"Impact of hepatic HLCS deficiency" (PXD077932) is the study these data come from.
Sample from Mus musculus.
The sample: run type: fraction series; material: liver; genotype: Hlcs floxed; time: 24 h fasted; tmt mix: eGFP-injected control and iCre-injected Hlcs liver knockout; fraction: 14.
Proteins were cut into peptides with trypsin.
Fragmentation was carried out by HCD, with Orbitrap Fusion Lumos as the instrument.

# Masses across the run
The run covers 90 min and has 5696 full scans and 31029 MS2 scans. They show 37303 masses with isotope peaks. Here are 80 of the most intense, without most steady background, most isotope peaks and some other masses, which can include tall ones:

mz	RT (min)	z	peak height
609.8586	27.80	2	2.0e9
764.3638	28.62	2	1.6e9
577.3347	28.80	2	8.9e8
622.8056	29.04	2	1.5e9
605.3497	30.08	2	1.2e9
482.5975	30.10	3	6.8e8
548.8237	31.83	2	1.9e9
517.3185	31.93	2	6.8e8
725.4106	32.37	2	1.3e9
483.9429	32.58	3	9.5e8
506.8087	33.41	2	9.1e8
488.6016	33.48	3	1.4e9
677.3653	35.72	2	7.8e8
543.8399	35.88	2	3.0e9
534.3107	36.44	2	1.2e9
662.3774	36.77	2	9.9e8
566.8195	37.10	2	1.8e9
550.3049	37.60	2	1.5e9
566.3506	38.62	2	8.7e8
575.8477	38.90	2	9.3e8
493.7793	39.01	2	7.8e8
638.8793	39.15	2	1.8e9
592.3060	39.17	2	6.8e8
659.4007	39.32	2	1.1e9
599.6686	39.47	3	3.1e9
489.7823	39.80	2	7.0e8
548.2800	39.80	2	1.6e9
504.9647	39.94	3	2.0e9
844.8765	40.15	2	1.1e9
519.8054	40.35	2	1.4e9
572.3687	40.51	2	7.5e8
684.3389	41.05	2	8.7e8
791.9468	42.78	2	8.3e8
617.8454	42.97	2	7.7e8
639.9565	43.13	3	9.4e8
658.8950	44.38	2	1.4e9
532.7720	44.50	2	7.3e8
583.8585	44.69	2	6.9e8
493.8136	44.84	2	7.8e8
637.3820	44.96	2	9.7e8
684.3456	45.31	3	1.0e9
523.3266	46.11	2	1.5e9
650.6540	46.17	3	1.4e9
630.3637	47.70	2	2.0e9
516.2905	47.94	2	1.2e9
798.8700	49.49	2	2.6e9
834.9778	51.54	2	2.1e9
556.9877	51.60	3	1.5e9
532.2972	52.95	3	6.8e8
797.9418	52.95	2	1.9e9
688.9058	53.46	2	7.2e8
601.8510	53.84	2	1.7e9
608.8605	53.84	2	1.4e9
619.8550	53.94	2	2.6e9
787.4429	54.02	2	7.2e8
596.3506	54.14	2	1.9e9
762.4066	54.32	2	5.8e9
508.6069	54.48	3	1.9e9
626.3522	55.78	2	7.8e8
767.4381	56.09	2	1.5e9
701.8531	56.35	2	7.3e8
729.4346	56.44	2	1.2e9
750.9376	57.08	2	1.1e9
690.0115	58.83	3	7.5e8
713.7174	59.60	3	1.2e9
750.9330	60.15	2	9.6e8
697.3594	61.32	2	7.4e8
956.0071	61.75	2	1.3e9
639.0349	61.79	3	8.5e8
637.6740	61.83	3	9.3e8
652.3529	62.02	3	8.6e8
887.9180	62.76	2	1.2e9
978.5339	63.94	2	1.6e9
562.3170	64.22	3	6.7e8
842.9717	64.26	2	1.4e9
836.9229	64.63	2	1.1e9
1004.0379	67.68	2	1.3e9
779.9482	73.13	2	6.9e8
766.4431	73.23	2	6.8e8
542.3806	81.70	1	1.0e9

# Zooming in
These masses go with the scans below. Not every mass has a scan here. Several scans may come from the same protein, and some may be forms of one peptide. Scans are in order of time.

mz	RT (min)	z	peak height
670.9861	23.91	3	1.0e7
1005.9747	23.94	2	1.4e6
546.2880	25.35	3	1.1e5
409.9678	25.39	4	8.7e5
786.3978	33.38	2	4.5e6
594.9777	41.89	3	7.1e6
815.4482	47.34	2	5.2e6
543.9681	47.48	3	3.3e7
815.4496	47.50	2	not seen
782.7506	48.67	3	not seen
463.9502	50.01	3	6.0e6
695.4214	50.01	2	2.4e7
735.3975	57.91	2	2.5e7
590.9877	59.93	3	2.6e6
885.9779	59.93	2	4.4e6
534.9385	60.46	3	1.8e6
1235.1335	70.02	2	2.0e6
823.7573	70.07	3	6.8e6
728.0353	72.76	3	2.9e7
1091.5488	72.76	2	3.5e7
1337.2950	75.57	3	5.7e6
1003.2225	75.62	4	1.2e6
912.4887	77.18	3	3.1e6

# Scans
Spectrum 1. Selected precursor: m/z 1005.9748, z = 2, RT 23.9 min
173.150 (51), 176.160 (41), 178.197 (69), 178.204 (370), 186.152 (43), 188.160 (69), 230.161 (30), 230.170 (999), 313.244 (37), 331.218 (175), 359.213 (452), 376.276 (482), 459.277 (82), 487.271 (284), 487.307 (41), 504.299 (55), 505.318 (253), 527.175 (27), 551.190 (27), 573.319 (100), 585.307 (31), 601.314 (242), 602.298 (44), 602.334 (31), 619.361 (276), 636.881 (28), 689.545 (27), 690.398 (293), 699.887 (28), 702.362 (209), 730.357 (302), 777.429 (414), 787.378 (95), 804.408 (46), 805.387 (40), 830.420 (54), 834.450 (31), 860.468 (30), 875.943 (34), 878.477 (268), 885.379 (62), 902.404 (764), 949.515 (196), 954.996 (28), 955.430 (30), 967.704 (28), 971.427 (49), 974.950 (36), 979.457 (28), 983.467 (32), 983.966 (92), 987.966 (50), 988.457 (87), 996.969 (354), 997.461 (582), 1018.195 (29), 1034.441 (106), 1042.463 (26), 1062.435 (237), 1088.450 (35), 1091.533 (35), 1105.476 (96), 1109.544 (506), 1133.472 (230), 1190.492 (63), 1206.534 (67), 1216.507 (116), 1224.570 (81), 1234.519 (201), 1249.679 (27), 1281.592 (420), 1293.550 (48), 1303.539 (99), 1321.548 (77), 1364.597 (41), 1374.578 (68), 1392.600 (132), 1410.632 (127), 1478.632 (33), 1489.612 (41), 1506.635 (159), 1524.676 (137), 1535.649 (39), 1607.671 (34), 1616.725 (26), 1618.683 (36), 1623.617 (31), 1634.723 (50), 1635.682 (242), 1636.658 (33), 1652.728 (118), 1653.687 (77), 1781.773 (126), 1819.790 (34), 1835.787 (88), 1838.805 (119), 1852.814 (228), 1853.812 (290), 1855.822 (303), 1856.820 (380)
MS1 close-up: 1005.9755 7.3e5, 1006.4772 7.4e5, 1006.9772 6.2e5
Matched peaks:
y1	376.28
y2	505.32
y3	619.36
y4	690.40
y5	777.43
y6	878.48
y7	949.52
y8	1109.54
y9	1224.57
y10	1281.59
y11	1410.63
y12	1524.68
y13	1652.73
b1	359.21
b2	487.27
b3	601.31
b4	730.36
b5	787.38
b6	902.40
b7	1062.44
b8	1133.47
b9	1234.52
b10	1321.55
b11	1392.60
b12	1506.64
b13	1635.68
y2-H2O	487.31
y3-NH3	602.33
y6-H2O	860.47
y8-H2O	1091.53
y13-H2O	1634.72
b6-NH3	885.38
b9-H2O	1216.51
b10-H2O	1303.54
b11-H2O	1374.58
b12-NH3	1489.61
a1	331.22
a2	459.28
a3	573.32
a4	702.36
a7	1034.44
a8	1105.48
a10	1293.55
a11	1364.60
a12	1478.63
a13	1607.67
p-H2O^2+	996.97
p-NH3^2+	997.46
tag ion	230.17
Ranking: {"(tmt)-EQNEGDC(cam)ATSANEK(tmt)": "secure, 99%"}
From: Large ribosomal subunit protein uL10m (Mrpl10, Q3TBW2)

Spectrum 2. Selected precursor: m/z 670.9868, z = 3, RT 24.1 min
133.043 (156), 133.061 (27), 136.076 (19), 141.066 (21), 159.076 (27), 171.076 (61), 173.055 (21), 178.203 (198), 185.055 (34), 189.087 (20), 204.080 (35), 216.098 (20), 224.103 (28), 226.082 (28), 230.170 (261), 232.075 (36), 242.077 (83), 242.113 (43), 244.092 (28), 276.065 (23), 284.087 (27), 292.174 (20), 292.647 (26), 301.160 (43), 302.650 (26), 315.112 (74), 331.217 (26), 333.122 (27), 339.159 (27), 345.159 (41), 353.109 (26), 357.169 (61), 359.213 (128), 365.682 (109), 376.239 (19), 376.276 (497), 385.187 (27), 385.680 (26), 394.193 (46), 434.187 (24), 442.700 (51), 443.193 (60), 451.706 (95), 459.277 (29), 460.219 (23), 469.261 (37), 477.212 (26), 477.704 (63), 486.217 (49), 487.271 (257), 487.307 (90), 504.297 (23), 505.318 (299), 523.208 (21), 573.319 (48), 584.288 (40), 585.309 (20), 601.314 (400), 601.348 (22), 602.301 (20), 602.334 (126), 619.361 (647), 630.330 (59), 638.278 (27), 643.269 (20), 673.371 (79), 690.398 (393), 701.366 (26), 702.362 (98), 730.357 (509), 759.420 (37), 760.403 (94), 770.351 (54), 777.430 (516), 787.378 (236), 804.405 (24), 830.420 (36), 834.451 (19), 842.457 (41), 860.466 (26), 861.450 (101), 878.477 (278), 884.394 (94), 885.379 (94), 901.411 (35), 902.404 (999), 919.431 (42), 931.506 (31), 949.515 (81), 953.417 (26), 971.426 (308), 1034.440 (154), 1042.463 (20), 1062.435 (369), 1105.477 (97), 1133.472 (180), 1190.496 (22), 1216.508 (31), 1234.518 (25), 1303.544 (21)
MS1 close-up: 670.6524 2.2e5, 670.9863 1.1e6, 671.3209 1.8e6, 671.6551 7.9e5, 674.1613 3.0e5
Same neutral mass as scan 1, in a different charge state and at about the same time. The peaks in common include scan 1's b9, y1, y2, y3, y4, y5, y6 and y7.
Matched peaks:
y1	376.28
y2	505.32
y3	619.36
y4	690.40
y5	777.43
y6	878.48
y7	949.52
b1	359.21
b2	487.27
b3	601.31
b4	730.36
b5	787.38
b6	902.40
b7	1062.44
b8	1133.47
b9	1234.52
y2-H2O	487.31
y3-H2O	601.35
y3-NH3	602.33
y4-NH3	673.37
y5-H2O	759.42
y5-NH3	760.40
y6-H2O	860.47
y6-NH3	861.45
y7-H2O	931.51
b2-H2O	469.26
b3-NH3	584.29
b5-NH3	770.35
b6-H2O	884.39
b6-NH3	885.38
b9-H2O	1216.51
b10-H2O	1303.54
a1	331.22
a2	459.28
a3	573.32
a4	702.36
a7	1034.44
a8	1105.48
internal-SA-H2O	141.07
internal-SA	159.08
internal-TS-H2O	171.08
internal-GD	173.06
internal-TS	189.09
internal-C(cam)A-CO	204.08
internal-NE-CO	216.10
internal-NE-H2O	226.08
internal-C(cam)A	232.08
internal-NE	244.09
internal-DC(cam)	276.07
internal-C(cam)AT-H2O	315.11
internal-C(cam)AT	333.12
Imm-C(cam)	133.04
tag ion	230.17
Ranking: {"(tmt)-EQNEGDC(cam)ATSANEK(tmt)": "secure, 99%"}
From: Large ribosomal subunit protein uL10m (Mrpl10, Q3TBW2)

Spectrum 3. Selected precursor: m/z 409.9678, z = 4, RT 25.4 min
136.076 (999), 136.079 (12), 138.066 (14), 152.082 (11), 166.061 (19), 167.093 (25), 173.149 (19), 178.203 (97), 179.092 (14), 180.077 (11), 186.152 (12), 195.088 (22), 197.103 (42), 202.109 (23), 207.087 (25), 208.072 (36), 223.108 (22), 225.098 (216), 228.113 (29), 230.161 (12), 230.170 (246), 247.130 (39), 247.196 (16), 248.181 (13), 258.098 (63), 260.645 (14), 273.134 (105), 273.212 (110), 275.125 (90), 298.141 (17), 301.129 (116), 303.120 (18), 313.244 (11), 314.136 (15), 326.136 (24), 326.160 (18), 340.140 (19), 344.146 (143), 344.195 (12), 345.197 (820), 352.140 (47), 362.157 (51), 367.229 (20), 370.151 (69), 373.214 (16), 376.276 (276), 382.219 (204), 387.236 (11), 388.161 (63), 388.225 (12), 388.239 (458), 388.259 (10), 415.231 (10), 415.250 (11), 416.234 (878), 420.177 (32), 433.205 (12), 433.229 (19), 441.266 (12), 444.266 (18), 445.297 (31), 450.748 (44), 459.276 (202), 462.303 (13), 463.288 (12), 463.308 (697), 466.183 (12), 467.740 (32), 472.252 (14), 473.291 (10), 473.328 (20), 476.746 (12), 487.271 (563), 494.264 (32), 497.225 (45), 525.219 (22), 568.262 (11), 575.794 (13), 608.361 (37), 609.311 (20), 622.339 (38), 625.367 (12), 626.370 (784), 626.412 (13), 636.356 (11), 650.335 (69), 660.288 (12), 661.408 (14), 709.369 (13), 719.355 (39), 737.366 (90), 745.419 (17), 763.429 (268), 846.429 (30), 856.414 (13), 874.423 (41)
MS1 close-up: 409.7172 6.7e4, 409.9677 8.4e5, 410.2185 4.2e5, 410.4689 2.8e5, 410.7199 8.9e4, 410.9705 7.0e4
Matched peaks:
y1	376.28
y2	463.31
y3	626.37
y4	763.43
y4^2+	382.22
y5^2+	450.75
y6^2+	494.26
y7^2+	575.79
b1	345.20
b2	416.23
b3	487.27
b4	650.34
b5	737.37
b6	874.42
y2-H2O	445.30
y3-H2O	608.36
y4-H2O	745.42
y4-H2O^2+	373.21
b5-H2O	719.36
b6-H2O	856.41
a2	388.24
a3	459.28
a4	622.34
a5	709.37
a6	846.43
internal-SH-CO	197.10
internal-SH-H2O	207.09
internal-SH	225.10
internal-HH-CO	247.13
internal-HY-CO	273.13
internal-HH	275.13
internal-HY	301.13
internal-SHH-H2O	344.15
internal-SHH	362.16
internal-YSH-H2O	370.15
internal-YSH	388.16
internal-YSHH	525.22
Imm-Y	136.08
tag ion	230.17
Ranking: {"(tmt)-DAAYSHHYSK(tmt)": "secure, 99%"}
From: Protein mono-ADP-ribosyltransferase PARP12 (Parp12, Q8BZ20)

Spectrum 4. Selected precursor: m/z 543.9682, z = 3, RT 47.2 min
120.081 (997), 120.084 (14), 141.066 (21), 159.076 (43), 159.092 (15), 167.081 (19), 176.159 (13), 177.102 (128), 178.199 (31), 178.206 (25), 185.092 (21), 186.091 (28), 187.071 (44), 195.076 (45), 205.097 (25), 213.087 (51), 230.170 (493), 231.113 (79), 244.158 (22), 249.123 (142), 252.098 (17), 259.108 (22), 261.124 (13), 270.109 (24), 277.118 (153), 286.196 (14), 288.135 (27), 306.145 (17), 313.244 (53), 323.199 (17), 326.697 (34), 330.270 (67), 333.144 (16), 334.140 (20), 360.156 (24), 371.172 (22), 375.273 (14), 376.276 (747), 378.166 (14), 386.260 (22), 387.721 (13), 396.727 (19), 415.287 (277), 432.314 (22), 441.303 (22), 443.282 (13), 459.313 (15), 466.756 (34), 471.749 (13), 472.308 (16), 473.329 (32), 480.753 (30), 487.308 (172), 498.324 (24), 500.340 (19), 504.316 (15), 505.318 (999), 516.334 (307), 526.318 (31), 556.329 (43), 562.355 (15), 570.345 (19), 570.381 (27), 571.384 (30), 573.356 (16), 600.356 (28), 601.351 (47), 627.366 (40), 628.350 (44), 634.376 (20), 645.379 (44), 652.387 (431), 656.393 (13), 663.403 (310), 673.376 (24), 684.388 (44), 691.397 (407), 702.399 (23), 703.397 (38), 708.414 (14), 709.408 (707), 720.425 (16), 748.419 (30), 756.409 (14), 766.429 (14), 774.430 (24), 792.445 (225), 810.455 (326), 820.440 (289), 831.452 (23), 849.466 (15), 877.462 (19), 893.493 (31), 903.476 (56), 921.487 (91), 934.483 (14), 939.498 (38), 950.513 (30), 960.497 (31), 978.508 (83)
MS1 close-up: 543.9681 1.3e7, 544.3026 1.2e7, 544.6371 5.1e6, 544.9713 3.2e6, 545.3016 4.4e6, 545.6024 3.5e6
Matched peaks:
y1	376.28
y2	505.32
y3	652.39
y3^2+	326.70
y4	709.41
y5	810.46
y6	939.50
b2	415.29
b4	691.40
b5	820.44
b6	921.49
b7	978.51
y2-H2O	487.31
y2-H2O^2+	244.16
y3-H2O	634.38
y5-H2O	792.45
y5-H2O^2+	396.73
b3-H2O	526.32
b6-H2O	903.48
b7-H2O	960.50
b7-H2O^2+	480.75
a1	330.27
a3	516.33
a4	663.40
a6	893.49
a7	950.51
internal-TG-H2O	141.07
internal-TG	159.08
internal-GF-CO	177.10
internal-GE	187.07
internal-GF	205.10
internal-EF-CO	249.12
internal-EF-H2O	259.11
internal-EF	277.12
internal-TGF-H2O	288.14
internal-TGF	306.15
internal-GEF	334.14
internal-FET-H2O	360.16
internal-FET	378.17
Imm-F	120.08
tag ion	230.17
Ranking: {"K(tmt)GEFETGFEK(tmt)": "probable, 95%"}
From: Eukaryotic peptide chain release factor GTP-binding subunit ERF3A (Gspt1, Q8R050) (or a close relative)

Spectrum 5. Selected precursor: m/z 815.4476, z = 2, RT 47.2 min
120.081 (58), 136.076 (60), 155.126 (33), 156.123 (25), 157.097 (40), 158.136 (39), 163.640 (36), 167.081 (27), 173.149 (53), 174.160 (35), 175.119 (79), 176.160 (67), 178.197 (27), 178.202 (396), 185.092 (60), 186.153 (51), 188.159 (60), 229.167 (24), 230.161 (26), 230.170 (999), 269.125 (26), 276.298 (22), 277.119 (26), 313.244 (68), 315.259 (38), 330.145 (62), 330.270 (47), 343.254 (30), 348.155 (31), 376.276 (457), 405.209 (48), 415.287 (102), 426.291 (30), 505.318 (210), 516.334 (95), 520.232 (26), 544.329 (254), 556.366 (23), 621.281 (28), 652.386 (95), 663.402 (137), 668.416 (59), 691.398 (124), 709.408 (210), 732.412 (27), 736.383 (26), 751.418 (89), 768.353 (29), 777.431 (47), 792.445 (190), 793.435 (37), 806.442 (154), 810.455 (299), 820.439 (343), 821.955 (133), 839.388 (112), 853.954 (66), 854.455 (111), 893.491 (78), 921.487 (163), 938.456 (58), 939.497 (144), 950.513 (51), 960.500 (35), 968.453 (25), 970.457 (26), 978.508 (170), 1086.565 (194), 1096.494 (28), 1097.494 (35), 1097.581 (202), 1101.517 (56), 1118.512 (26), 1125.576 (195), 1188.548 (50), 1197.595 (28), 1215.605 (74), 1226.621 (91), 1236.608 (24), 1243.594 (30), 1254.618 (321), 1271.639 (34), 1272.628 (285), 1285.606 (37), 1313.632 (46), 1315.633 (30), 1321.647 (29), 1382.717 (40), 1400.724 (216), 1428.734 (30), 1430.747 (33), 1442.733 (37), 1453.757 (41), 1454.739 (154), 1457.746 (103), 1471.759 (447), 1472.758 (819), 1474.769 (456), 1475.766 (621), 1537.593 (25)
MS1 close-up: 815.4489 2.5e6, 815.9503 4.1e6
Same neutral mass as scan 4, in a different charge state and at about the same time. Recurring here: that scan's b6, b7, y1, y2, y3, y4, y5 and y6.
Matched peaks:
y1	376.28
y2	505.32
y3	652.39
y4	709.41
y5	810.46
y6	939.50
y7	1086.57
y8	1215.61
y9	1272.63
b2	415.29
b3	544.33
b4	691.40
b5	820.44
b6	921.49
b7	978.51
b8	1125.58
b9	1254.62
y5-H2O	792.45
y5-NH3	793.44
y8-H2O	1197.60
b7-H2O	960.50
b9-H2O	1236.61
a1	330.27
a3	516.33
a4	663.40
a6	893.49
a7	950.51
a8	1097.58
a9	1226.62
p-H2O^2+	806.44
Imm-F	120.08
tag ion	230.17
Ranking: {"K(tmt)GEFETGFEK(tmt)": "probable, 85%", "(tmt)-KGEFETGFEK(tmt)": "outside chance, 15%"}
From: Eukaryotic peptide chain release factor GTP-binding subunit ERF3A (Gspt1, Q8R050) (or a close relative)

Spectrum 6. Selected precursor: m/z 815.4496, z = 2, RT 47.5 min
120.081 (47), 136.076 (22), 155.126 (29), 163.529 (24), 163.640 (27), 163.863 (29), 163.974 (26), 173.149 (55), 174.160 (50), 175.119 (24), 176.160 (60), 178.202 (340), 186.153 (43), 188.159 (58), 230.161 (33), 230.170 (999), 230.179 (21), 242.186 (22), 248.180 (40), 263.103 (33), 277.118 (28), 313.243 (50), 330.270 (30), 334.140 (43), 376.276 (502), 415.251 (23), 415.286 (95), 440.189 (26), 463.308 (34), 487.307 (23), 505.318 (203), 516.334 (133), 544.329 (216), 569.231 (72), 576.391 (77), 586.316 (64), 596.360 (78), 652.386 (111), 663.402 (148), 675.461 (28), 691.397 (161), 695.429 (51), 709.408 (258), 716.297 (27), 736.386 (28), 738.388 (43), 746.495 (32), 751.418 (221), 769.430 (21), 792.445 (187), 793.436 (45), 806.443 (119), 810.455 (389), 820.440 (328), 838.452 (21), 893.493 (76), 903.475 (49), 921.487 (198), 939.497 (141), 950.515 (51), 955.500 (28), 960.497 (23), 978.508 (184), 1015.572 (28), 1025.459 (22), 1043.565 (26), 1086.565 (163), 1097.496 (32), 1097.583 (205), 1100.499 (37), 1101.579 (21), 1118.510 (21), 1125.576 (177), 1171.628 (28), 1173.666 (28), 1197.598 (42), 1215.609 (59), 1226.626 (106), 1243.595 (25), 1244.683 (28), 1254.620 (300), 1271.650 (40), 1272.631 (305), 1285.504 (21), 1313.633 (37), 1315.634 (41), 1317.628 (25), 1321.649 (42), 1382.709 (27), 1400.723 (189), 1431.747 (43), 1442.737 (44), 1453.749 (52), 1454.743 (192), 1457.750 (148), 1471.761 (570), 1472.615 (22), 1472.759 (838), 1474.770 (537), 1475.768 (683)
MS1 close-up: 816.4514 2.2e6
Same neutral mass as scan 4, in a different charge state and at about the same time. Recurring here: that scan's b6, b7, y1, y2, y3, y4, y5 and y6.
Matched peaks:
y1	376.28
y2	505.32
y3	652.39
y4	709.41
y5	810.46
y6	939.50
y7	1086.57
y8	1215.61
y9	1272.63
b2	415.29
b3	544.33
b4	691.40
b5	820.44
b6	921.49
b7	978.51
b8	1125.58
b9	1254.62
y2-H2O	487.31
y5-H2O	792.45
y5-NH3	793.44
y8-H2O	1197.60
b6-H2O	903.48
b7-H2O	960.50
a1	330.27
a3	516.33
a4	663.40
a6	893.49
a7	950.52
a8	1097.58
a9	1226.63
p-H2O^2+	806.44
internal-GEF	334.14
Imm-F	120.08
tag ion	230.17
Ranking: {"K(tmt)GEFETGFEK(tmt)": "probable, 85%", "(tmt)-KGEFETGFEK(tmt)": "outside chance, 10%"}
From: Eukaryotic peptide chain release factor GTP-binding subunit ERF3A (Gspt1, Q8R050) (or a close relative)

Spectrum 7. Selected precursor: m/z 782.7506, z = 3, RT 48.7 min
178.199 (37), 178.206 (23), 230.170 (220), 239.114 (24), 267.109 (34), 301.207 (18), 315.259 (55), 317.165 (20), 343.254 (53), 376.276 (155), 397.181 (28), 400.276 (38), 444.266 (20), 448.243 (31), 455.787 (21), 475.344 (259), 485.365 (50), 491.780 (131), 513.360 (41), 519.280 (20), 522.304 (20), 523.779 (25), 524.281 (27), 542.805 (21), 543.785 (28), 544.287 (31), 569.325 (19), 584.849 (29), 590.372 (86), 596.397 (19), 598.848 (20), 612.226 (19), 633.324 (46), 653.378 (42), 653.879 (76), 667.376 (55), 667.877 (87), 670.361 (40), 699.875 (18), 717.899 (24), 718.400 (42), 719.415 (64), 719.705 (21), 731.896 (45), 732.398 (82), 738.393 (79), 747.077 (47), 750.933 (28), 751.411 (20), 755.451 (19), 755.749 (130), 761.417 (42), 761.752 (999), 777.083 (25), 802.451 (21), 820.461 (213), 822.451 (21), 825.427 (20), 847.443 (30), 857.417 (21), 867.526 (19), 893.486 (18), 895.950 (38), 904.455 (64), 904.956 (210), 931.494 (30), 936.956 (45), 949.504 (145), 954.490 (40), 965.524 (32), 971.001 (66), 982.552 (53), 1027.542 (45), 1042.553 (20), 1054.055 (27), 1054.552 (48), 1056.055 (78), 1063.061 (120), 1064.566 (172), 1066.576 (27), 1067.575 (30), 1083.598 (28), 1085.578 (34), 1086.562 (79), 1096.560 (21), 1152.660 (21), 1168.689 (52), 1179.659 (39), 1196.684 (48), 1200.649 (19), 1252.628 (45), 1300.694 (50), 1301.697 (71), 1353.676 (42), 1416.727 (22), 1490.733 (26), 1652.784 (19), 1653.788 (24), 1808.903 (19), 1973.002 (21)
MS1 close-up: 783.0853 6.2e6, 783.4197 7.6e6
Matched peaks:
y1	376.28
y2	475.34
y3	590.37
y4	719.42
y5	820.46
y6	949.50
y7	1086.56
y7^2+	543.79
y9	1300.69
b1	343.25
b2	400.28
b3	513.36
b7^2+	523.78
y5-H2O	802.45
y6-H2O	931.49
b4-CH4SO	596.40
b6-CH4SO	867.53
b7-CH4SO	982.55
b8-CH4SO	1083.60
b9-CH4SO	1196.68
a1	315.26
a3	485.37
p-CH4SO^3+	761.42
p-NH3^3+	777.08
tag ion	230.17
b7^2+ 13C	524.28
y7^2+ 13C	544.29
y9 13C	1301.70
Ranking: {"(tmt)-LGLM(ox)RDDTLHETEDVK(tmt)": "secure, 99%"}
From: Cytochrome b-c1 complex subunit 7 (Uqcrb, Q9D855)

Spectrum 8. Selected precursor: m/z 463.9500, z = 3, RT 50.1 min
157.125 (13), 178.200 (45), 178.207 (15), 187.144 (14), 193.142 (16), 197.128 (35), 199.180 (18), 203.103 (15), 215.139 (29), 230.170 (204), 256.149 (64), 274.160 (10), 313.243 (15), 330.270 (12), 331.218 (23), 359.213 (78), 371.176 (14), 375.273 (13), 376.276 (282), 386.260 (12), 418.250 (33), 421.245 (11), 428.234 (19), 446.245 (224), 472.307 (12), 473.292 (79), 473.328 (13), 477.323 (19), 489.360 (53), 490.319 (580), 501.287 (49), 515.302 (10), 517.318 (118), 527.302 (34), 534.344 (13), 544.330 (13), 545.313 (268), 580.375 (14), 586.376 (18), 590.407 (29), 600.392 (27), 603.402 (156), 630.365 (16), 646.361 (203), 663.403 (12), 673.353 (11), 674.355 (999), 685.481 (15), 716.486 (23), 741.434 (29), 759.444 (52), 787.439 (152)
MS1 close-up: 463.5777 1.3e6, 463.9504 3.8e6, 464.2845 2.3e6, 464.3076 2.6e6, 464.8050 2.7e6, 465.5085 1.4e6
Matched peaks:
y1	376.28
y2	490.32
y3	603.40
y4	716.49
b1	359.21
b2	446.25
b3	545.31
b4	674.36
b5	787.44
y2-H2O	472.31
y2-NH3	473.29
y3-NH3	586.38
b2-H2O	428.23
b3-H2O	527.30
a1	331.22
a2	418.25
a3	517.32
a4	646.36
a5	759.44
tag ion	230.17
Ranking: {"(tmt)-ESVEIINK(tmt)": "secure, 99%"}
From: Ornithine aminotransferase, mitochondrial (Oat, P29758)

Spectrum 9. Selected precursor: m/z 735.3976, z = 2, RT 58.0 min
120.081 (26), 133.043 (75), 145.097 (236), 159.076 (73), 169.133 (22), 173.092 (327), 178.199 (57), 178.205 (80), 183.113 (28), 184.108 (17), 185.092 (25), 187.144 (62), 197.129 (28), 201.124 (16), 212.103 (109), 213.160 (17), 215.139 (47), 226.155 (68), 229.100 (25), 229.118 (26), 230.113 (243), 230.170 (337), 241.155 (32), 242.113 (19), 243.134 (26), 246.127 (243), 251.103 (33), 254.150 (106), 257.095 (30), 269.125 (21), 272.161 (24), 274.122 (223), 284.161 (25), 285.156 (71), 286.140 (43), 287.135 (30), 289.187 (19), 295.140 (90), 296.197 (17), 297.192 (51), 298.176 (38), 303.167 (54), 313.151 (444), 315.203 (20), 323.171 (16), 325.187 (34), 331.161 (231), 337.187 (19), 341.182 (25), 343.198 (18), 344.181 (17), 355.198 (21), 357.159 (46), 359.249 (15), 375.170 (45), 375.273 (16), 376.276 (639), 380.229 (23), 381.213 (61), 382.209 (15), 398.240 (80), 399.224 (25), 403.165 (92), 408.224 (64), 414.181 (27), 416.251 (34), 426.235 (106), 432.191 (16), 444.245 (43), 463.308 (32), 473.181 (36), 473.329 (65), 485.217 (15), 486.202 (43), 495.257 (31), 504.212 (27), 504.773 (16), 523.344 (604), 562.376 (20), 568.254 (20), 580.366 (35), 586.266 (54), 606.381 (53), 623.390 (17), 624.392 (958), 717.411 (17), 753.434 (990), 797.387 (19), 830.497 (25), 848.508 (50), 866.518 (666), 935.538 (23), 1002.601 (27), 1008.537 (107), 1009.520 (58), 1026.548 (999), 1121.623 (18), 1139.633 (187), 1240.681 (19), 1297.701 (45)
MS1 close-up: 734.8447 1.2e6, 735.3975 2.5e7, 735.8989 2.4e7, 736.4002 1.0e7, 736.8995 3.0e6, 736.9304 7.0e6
Matched peaks:
y1	376.28
y2	523.34
y3	624.39
y4	753.43
y5	866.52
y6	1026.55
y7	1139.63
y8	1240.68
y9	1297.70
b2	173.09
b3	230.11
b4	331.16
b5	444.25
y1-NH3	359.25
y3-H2O	606.38
y5-H2O	848.51
y6-H2O	1008.54
y6-NH3	1009.52
y6-H2O^2+	504.77
y7-H2O	1121.62
b3-H2O	212.10
b4-H2O	313.15
b5-H2O	426.24
b6-H2O	586.27
a2	145.10
a4	303.17
a5	416.25
internal-GT	159.08
internal-TI-CO	187.14
internal-TI-H2O	197.13
internal-TI	215.14
internal-LE	243.13
internal-IC(cam)-CO	246.13
internal-GTI-H2O	254.15
internal-GTI	272.16
internal-IC(cam)	274.12
internal-AGTI	343.20
internal-LET	344.18
internal-TIC(cam)-H2O	357.16
internal-TIC(cam)	375.17
internal-C(cam)LE	403.17
internal-GTIC(cam)	432.19
internal-C(cam)LET	504.21
Imm-F	120.08
Imm-C(cam)	133.04
tag ion	230.17
Ranking: {"TAGTIC(cam)LETFK(tmt)": "secure, 99%"}
From: Eukaryotic peptide chain release factor GTP-binding subunit ERF3A (Gspt1, Q8R050) (or a close relative)

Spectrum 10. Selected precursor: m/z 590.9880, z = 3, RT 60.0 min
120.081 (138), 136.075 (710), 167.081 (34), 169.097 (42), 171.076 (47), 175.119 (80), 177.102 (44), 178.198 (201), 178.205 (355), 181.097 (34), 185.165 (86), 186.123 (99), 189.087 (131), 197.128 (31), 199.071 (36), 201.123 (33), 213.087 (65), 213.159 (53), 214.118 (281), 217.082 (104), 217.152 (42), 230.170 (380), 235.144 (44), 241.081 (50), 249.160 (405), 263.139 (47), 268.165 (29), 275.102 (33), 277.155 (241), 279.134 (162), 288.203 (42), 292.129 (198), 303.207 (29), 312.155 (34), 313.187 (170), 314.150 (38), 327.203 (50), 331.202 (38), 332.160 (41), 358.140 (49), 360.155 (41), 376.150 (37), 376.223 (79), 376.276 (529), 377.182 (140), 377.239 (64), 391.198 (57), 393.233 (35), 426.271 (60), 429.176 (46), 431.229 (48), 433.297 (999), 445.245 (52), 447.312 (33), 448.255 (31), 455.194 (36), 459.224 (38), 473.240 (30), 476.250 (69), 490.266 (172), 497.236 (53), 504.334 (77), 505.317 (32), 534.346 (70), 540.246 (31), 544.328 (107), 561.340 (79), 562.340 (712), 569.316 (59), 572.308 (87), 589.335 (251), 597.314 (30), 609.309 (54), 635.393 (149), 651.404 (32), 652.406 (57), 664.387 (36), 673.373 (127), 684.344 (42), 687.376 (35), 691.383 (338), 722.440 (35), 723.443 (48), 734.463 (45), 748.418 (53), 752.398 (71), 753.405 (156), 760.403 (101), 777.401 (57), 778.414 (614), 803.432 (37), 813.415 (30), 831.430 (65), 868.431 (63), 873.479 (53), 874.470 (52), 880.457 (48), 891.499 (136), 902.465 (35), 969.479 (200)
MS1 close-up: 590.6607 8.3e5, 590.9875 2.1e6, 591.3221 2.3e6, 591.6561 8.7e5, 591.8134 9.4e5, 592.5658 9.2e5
Matched peaks:
y1	376.28
y2	433.30
y2^2+	217.15
y3	562.34
y4	691.38
y5	778.41
y6	891.50
b2	277.16
b3	376.22
b4	490.27
b5	589.34
b6	752.40
b7	880.46
y3-H2O	544.33
y4-H2O	673.37
y5-H2O	760.40
y6-NH3	874.47
b4-NH3	473.24
b5-NH3	572.31
a2	249.16
a5	561.34
internal-IV-CO	185.17
internal-VN-CO	186.12
internal-SE-CO	189.09
internal-SE-H2O	199.07
internal-IS	201.12
internal-IV	213.16
internal-VN	214.12
internal-SE	217.08
internal-VY-CO	235.14
internal-VY	263.14
internal-YQ	292.13
internal-VNV	313.19
internal-IVN	327.20
internal-NVY	377.18
internal-VYQ	391.20
internal-IVNV	426.27
internal-VNVY	476.25
Imm-Y	136.08
tag ion	230.17
Ranking: {"YIVNVYQISEEGK(tmt)": "secure, 99%"}
From: Fibronectin (Fn1, P11276)

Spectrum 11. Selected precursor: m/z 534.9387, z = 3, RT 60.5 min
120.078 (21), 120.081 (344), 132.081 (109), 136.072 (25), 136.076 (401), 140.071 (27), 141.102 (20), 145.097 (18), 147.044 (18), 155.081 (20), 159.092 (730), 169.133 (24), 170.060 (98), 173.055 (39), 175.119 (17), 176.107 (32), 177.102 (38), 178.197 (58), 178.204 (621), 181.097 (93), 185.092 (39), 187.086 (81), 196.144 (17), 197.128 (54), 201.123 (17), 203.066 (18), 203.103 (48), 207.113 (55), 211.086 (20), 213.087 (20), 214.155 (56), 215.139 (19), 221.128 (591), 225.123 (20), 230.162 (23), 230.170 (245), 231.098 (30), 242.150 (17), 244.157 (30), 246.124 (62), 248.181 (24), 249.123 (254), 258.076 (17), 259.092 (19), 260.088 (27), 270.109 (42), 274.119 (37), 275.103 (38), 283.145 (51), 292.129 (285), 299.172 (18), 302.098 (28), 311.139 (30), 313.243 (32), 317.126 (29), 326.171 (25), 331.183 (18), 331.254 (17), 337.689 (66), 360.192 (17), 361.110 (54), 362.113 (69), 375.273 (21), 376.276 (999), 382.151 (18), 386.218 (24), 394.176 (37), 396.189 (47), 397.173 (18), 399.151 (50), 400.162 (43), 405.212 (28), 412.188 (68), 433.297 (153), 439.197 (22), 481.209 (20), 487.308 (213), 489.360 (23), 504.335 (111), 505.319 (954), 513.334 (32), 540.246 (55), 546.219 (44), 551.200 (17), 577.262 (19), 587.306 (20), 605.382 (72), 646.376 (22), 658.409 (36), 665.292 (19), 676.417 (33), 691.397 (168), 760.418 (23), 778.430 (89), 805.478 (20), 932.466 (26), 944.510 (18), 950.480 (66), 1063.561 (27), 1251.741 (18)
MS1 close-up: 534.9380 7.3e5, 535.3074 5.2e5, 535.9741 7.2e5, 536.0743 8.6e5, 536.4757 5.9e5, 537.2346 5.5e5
Matched peaks:
y1	376.28
y2	505.32
y3	691.40
y4	778.43
y6	950.48
y7	1063.56
b2	249.12
b3	412.19
b4	540.25
y2-H2O	487.31
y2-H2O^2+	244.16
y3-NH3^2+	337.69
y4-H2O	760.42
y6-H2O	932.47
y8-H2O^2+	587.31
b3-H2O	394.18
a2	221.13
internal-GD	173.06
internal-DS	203.07
internal-QI-CO	214.16
internal-QI	242.15
internal-SW-CO	246.12
internal-GDS	260.09
internal-SW	274.12
internal-FY-CO	283.15
internal-YQ	292.13
internal-QIG	299.17
internal-FY	311.14
internal-YQI	405.21
internal-FYQ	439.20
Imm-F	120.08
Imm-Y	136.08
Imm-W	159.09
tag ion	230.17
Ranking: {"TFYQIGDSWEK(tmt)": "secure, 99%"}
From: Fibronectin (Fn1, P11276)

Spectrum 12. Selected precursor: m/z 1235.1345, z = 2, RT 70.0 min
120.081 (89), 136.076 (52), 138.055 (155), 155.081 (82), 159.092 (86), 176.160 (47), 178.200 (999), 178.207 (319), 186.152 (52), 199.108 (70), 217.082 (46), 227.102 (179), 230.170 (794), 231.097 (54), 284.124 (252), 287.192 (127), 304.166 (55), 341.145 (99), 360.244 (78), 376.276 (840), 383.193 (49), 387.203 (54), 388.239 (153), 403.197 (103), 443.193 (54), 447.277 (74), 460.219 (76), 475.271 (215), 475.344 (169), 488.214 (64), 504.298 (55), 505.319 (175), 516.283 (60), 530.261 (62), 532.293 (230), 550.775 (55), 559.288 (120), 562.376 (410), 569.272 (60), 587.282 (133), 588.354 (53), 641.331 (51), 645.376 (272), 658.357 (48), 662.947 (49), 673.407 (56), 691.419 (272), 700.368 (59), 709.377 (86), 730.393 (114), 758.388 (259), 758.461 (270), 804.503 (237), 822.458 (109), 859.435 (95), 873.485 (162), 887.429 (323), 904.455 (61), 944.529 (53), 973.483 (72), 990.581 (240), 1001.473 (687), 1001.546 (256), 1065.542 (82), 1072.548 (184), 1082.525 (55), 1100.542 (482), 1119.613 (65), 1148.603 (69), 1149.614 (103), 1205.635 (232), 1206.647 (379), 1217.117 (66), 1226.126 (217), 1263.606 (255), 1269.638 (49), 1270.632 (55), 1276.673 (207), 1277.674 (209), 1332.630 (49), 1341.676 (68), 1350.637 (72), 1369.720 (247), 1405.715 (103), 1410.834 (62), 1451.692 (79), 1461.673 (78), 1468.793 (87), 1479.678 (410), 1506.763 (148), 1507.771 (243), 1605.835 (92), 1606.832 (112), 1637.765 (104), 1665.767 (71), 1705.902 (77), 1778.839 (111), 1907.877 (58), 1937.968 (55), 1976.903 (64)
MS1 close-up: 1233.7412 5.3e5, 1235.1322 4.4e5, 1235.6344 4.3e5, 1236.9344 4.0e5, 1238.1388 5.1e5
Matched peaks:
y1	376.28
y2	475.34
y3	562.38
y4	691.42
y5	804.50
y6	990.58
y8	1206.65
y9	1369.72
y10	1468.79
y14	1937.97
b1	287.19
b2	388.24
b3	475.27
b4	532.29
b6	758.39
b7	887.43
b8	1001.47
b9	1100.54
b10	1263.61
b11	1350.64
b12	1479.68
b13	1665.77
b14	1778.84
b15	1907.88
y4-H2O	673.41
b9-H2O	1082.53
b11-H2O	1332.63
b12-H2O	1461.67
b16-H2O	1976.90
a2	360.24
a3	447.28
a4	504.30
a6	730.39
a7	859.44
a8	973.48
a9	1072.55
a12	1451.69
a13	1637.77
p-H2O^2+	1226.13
internal-GP	155.08
internal-PE-CO	199.11
internal-SE	217.08
internal-PE	227.10
internal-GPE	284.12
Imm-Y	136.08
Imm-W	159.09
tag ion	230.17
Ranking: {"(tmt)-GTSGPEENVYSEWLESVK(tmt)": "secure, 99%"}
From: Complement component C6 (C6, E9Q6D8)

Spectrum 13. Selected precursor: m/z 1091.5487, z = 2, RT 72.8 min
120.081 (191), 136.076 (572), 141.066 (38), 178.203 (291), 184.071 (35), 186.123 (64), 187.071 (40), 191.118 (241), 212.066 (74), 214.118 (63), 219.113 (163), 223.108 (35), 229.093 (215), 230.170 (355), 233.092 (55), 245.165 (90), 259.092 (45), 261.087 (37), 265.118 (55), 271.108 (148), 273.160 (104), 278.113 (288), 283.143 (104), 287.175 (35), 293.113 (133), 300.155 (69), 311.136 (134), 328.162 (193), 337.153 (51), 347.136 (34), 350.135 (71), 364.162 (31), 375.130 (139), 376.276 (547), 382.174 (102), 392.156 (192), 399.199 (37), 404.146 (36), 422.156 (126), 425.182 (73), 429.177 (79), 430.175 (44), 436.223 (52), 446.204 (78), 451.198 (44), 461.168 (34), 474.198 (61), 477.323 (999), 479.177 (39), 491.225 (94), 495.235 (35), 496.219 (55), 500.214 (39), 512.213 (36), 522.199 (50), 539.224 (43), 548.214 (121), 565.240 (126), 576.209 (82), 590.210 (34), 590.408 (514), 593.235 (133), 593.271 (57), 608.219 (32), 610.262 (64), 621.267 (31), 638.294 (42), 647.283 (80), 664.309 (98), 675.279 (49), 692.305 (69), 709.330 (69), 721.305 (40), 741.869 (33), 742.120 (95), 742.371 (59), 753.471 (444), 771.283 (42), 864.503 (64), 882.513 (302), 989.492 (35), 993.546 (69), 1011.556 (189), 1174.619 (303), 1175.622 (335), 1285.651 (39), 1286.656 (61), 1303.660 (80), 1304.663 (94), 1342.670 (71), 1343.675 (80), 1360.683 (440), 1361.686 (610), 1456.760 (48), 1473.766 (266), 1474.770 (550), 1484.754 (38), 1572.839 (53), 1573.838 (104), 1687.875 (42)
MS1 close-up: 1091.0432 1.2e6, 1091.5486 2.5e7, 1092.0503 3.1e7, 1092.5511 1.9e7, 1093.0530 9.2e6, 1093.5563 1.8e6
Matched peaks:
y1	376.28
y2	477.32
y3	590.41
y4	753.47
y5	882.51
y6	1011.56
y7	1174.62
y8	1303.66
y9	1360.68
y10	1473.77
y11	1572.84
b2	219.11
b3	382.17
b4	496.22
b5	610.26
b6	709.33
y5-H2O	864.50
y6-H2O	993.55
y8-H2O	1285.65
y9-H2O	1342.67
b3-H2O	364.16
b5-NH3	593.24
b6-NH3	692.31
a2	191.12
internal-NV-CO	186.12
internal-GE	187.07
internal-NV	214.12
internal-NN	229.09
internal-EE	259.09
internal-EY-CO	265.12
internal-YN	278.11
internal-FY-CO	283.14
internal-EY	293.11
internal-LGE	300.16
internal-FY	311.14
internal-NNV	328.16
internal-GEY	350.14
internal-YNN	392.16
internal-EYE-H2O	404.15
internal-EYE	422.16
internal-FYN	425.18
internal-GEYE	479.18
internal-YNNV	491.23
internal-FYNN	539.22
Imm-F	120.08
Imm-Y	136.08
tag ion	230.17
y7 13C	1175.62
y8-H2O 13C	1286.66
y8 13C	1304.66
y9-H2O 13C	1343.68
y9 13C	1361.69
Ranking: {"AFYNNVLGEYEEYITK(tmt)": "secure, 99%"}
From: Ornithine aminotransferase, mitochondrial (Oat, P29758)

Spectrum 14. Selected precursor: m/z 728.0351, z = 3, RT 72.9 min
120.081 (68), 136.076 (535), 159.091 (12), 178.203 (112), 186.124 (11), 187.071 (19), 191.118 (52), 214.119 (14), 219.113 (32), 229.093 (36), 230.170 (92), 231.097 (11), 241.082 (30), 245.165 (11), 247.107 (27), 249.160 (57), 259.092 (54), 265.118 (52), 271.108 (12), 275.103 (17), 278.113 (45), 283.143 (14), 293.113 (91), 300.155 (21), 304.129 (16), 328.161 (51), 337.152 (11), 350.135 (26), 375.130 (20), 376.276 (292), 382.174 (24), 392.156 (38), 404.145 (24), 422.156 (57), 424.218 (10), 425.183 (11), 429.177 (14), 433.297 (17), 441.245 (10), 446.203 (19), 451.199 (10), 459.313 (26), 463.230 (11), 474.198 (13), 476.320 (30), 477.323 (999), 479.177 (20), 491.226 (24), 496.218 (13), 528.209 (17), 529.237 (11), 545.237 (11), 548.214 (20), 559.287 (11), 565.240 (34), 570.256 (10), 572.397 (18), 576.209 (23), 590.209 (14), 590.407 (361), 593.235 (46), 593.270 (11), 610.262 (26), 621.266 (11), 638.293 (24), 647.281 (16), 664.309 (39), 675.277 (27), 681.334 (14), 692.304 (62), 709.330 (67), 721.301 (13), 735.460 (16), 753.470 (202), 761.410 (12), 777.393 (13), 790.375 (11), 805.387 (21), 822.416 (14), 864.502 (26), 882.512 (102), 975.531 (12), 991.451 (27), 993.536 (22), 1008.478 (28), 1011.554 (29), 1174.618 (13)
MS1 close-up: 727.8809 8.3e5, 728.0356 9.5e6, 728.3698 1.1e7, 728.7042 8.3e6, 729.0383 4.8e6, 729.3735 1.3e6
Same neutral mass as scan 13, at another charge and at about the same time. Shared peaks include that scan's b6, y1, y2, y3, y4, y5, y6 and y7.
Matched peaks:
y1	376.28
y2	477.32
y3	590.41
y4	753.47
y5	882.51
y6	1011.55
y7	1174.62
b2	219.11
b3	382.17
b4	496.22
b5	610.26
b6	709.33
b7	822.42
b9	1008.48
y2-H2O	459.31
y3-H2O	572.40
y4-H2O	735.46
y5-H2O	864.50
y6-H2O	993.54
b5-NH3	593.24
b6-NH3	692.30
b7-NH3	805.39
b9-NH3	991.45
a2	191.12
a6	681.33
internal-NV-CO	186.12
internal-GE	187.07
internal-NV	214.12
internal-NN	229.09
internal-EE-CO	231.10
internal-EE-H2O	241.08
internal-EE	259.09
internal-EY-CO	265.12
internal-EY-H2O	275.10
internal-YN	278.11
internal-EY	293.11
internal-LGE	300.16
internal-NNV	328.16
internal-GEY	350.14
internal-YNN	392.16
internal-EYE-H2O	404.15
internal-EYE	422.16
internal-FYN	425.18
internal-NNVL	441.25
internal-GEYE	479.18
internal-YNNV	491.23
Imm-F	120.08
Imm-Y	136.08
tag ion	230.17
Ranking: {"AFYNNVLGEYEEYITK(tmt)": "secure, 99%"}
From: Ornithine aminotransferase, mitochondrial (Oat, P29758)

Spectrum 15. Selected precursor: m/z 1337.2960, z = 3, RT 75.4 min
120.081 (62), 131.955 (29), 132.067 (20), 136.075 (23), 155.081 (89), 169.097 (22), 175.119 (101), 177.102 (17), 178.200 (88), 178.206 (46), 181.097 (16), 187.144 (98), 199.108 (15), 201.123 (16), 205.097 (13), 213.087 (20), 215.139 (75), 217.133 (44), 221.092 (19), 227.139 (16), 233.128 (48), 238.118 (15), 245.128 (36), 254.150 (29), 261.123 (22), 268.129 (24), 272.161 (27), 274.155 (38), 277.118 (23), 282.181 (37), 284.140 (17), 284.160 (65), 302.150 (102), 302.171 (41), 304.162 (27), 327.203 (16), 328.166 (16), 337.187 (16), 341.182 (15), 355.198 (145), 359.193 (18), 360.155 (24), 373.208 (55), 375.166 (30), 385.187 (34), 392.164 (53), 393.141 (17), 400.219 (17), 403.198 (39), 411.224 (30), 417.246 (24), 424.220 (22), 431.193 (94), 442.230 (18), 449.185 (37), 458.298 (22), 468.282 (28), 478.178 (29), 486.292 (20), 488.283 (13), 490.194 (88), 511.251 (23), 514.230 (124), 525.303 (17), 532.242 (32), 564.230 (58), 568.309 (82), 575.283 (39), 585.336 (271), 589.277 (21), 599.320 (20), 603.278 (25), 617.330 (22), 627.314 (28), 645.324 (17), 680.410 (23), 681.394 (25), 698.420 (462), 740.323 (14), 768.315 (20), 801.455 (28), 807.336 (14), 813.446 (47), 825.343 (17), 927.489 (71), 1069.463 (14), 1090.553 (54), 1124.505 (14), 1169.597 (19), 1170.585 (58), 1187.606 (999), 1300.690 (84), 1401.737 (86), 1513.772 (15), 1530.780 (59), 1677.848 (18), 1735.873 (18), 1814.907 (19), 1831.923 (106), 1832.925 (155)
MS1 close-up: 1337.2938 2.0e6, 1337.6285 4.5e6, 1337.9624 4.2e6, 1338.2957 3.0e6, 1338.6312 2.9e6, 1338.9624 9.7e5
Matched peaks:
y1	175.12
y2	304.16
y3	417.25
y4	488.28
y5	585.34
y6	698.42
y7	813.45
y8	927.49
y9	1090.55
y10	1187.61
y11	1300.69
y12	1401.74
y13	1530.78
y14	1677.85
y16	1831.92
b2	215.14
b3	302.17
b4	373.21
b5	486.29
y3-NH3	400.22
y5-NH3	568.31
y6-H2O	680.41
y6-NH3	681.39
y10-H2O	1169.60
y10-NH3	1170.59
y16-NH3	1814.91
b3-H2O	284.16
b4-H2O	355.20
b5-H2O	468.28
a2	187.14
a5	458.30
internal-GP	155.08
internal-PA	169.10
internal-GF-CO	177.10
internal-PT-H2O	181.10
internal-PT	199.11
internal-LS	201.12
internal-GF	205.10
internal-DP	213.09
internal-PF-CO	217.13
internal-PY-CO	233.13
internal-PF	245.13
internal-LSA-H2O	254.15
internal-PY	261.12
internal-LSA	272.16
internal-FE	277.12
internal-LPA	282.18
internal-FGP	302.15
internal-SAIS	359.19
internal-PYN	375.17
internal-PFM(ox)	392.16
internal-YND	393.14
internal-PALE	411.22
internal-PGFE	431.19
internal-GPFM(ox)	449.19
internal-PYND	490.19
internal-PGFET	532.24
internal-PTSYD	564.23
internal-PYNDL	603.28
internal-PGFETI	645.32
Imm-F	120.08
Imm-Y	136.08
y16 13C	1832.93
Ranking: {"TLSAISSSTDPTSYDGFGPFM(ox)PGFETIPYNDLPALER": "probable, 95%"}
From: Ornithine aminotransferase, mitochondrial (Oat, P29758)

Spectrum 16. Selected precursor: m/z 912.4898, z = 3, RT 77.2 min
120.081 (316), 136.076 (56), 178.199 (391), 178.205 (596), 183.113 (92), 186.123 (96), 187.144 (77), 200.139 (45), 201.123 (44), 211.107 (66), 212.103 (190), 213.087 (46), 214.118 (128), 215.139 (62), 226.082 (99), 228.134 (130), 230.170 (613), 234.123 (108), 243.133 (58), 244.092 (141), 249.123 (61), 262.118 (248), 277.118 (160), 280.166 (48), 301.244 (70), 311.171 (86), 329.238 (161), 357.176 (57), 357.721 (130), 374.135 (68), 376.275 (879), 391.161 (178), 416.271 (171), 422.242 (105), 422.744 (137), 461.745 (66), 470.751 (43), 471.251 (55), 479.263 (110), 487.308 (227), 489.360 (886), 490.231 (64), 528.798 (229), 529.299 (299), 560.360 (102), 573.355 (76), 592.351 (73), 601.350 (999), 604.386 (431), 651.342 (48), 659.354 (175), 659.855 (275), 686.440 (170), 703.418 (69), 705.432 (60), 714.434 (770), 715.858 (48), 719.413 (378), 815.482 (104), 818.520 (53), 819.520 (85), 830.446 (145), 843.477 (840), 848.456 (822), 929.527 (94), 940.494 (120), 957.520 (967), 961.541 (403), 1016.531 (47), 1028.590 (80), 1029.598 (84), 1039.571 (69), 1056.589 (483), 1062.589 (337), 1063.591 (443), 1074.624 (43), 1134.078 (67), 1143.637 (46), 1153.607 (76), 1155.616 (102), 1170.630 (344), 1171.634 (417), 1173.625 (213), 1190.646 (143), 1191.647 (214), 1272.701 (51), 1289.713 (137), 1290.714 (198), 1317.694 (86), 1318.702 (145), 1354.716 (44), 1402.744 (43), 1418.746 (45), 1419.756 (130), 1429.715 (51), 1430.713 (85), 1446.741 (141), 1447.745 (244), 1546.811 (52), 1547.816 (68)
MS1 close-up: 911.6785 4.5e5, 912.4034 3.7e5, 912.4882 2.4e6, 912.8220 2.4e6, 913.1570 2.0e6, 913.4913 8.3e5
Matched peaks:
y1	376.28
y2	489.36
y3	604.39
y4	719.41
y5	848.46
y6	961.54
y7	1062.59
y8	1190.65
y9	1289.71
y10	1418.75
b1	329.24
b2	416.27
b3	487.31
b4	601.35
b5	714.43
b6	843.48
b7	957.52
b8	1056.59
b9	1170.63
b10	1317.69
b11	1446.74
y5-H2O	830.45
y8-NH3	1173.63
y11-H2O	1547.82
b7-NH3	940.49
b8-NH3	1039.57
b9-NH3	1153.61
b11-NH3	1429.72
a1	301.24
a4	573.36
a5	686.44
a6	815.48
a7	929.53
a8	1028.59
internal-NV-CO	186.12
internal-TI-CO	187.14
internal-NL-CO	200.14
internal-NV	214.12
internal-TI	215.14
internal-EN-H2O	226.08
internal-NL	228.13
internal-NF-CO	234.12
internal-LE	243.13
internal-EN	244.09
internal-FE-CO	249.12
internal-NF	262.12
internal-FE	277.12
internal-NLE	357.18
internal-NFE	391.16
internal-VNFE	490.23
Imm-F	120.08
tag ion	230.17
a8 13C	1029.60
y7 13C	1063.59
b9 13C	1171.63
y9 13C	1290.71
b11-NH3 13C	1430.71
b11 13C	1447.75
Ranking: {"(tmt)-VSANLENVNFEVQTIEDDLK(tmt)": "secure, 99%"}
From: Complement component C6 (C6, E9Q6D8)

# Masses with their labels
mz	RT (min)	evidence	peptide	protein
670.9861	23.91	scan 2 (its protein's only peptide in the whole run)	(tmt)-EQNEGDC(cam)ATSANEK(tmt)	Mrpl10 (rests on one peptide)
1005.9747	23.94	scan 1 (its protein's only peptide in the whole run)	(tmt)-EQNEGDC(cam)ATSANEK(tmt)	Mrpl10 (rests on one peptide)
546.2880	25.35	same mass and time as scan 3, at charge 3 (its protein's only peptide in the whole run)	(tmt)-DAAYSHHYSK(tmt)	Parp12 (rests on one peptide)
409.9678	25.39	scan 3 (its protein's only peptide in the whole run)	(tmt)-DAAYSHHYSK(tmt)	Parp12 (rests on one peptide)
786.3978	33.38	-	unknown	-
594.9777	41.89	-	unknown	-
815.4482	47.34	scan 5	K(tmt)GEFETGFEK(tmt) (site uncertain)	Gspt1 (or a close relative)
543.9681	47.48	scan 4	K(tmt)GEFETGFEK(tmt)	Gspt1 (or a close relative)
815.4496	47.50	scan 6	K(tmt)GEFETGFEK(tmt) (site uncertain)	Gspt1 (or a close relative)
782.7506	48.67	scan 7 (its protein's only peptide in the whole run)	(tmt)-LGLM(ox)RDDTLHETEDVK(tmt)	Uqcrb (rests on one peptide)
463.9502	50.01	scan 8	(tmt)-ESVEIINK(tmt)	Oat
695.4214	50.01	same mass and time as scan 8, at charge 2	(tmt)-ESVEIINK(tmt)	Oat
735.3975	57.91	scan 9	TAGTIC(cam)LETFK(tmt)	Gspt1 (or a close relative)
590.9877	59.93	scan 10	YIVNVYQISEEGK(tmt)	Fn1
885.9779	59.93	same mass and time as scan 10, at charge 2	YIVNVYQISEEGK(tmt)	Fn1
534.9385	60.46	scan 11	TFYQIGDSWEK(tmt)	Fn1
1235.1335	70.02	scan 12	(tmt)-GTSGPEENVYSEWLESVK(tmt)	C6
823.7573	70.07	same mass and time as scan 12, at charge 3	(tmt)-GTSGPEENVYSEWLESVK(tmt)	C6
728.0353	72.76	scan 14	AFYNNVLGEYEEYITK(tmt)	Oat
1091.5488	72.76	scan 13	AFYNNVLGEYEEYITK(tmt)	Oat
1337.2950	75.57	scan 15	TLSAISSSTDPTSYDGFGPFM(ox)PGFETIPYNDLPALER	Oat
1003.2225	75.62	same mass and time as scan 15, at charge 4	TLSAISSSTDPTSYDGFGPFM(ox)PGFETIPYNDLPALER	Oat
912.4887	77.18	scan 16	(tmt)-VSANLENVNFEVQTIEDDLK(tmt)	C6

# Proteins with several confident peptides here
- Scans 4, 5, 6 and 9: 2 peptides of Eukaryotic peptide chain release factor GTP-binding subunit ERF3A (Gspt1, Q8R050). These scans cover residues 324-333 and 596-606 of its 636 residues. Each could also come from a close relative.
- Scans 8, 13, 14 and 15: 3 peptides of Ornithine aminotransferase, mitochondrial (Oat, P29758). These scans cover residues 114-129, 181-217 and 427-434 of its 439 residues.
- Scans 10 and 11: 2 peptides of Fibronectin (Fn1, P11276). These scans cover residues 568-578 and 785-797 of its 2477 residues.
- Scans 12 and 16: 2 peptides of Complement component C6 (C6, E9Q6D8). These scans cover residues 232-251 and 460-477 of its 934 residues.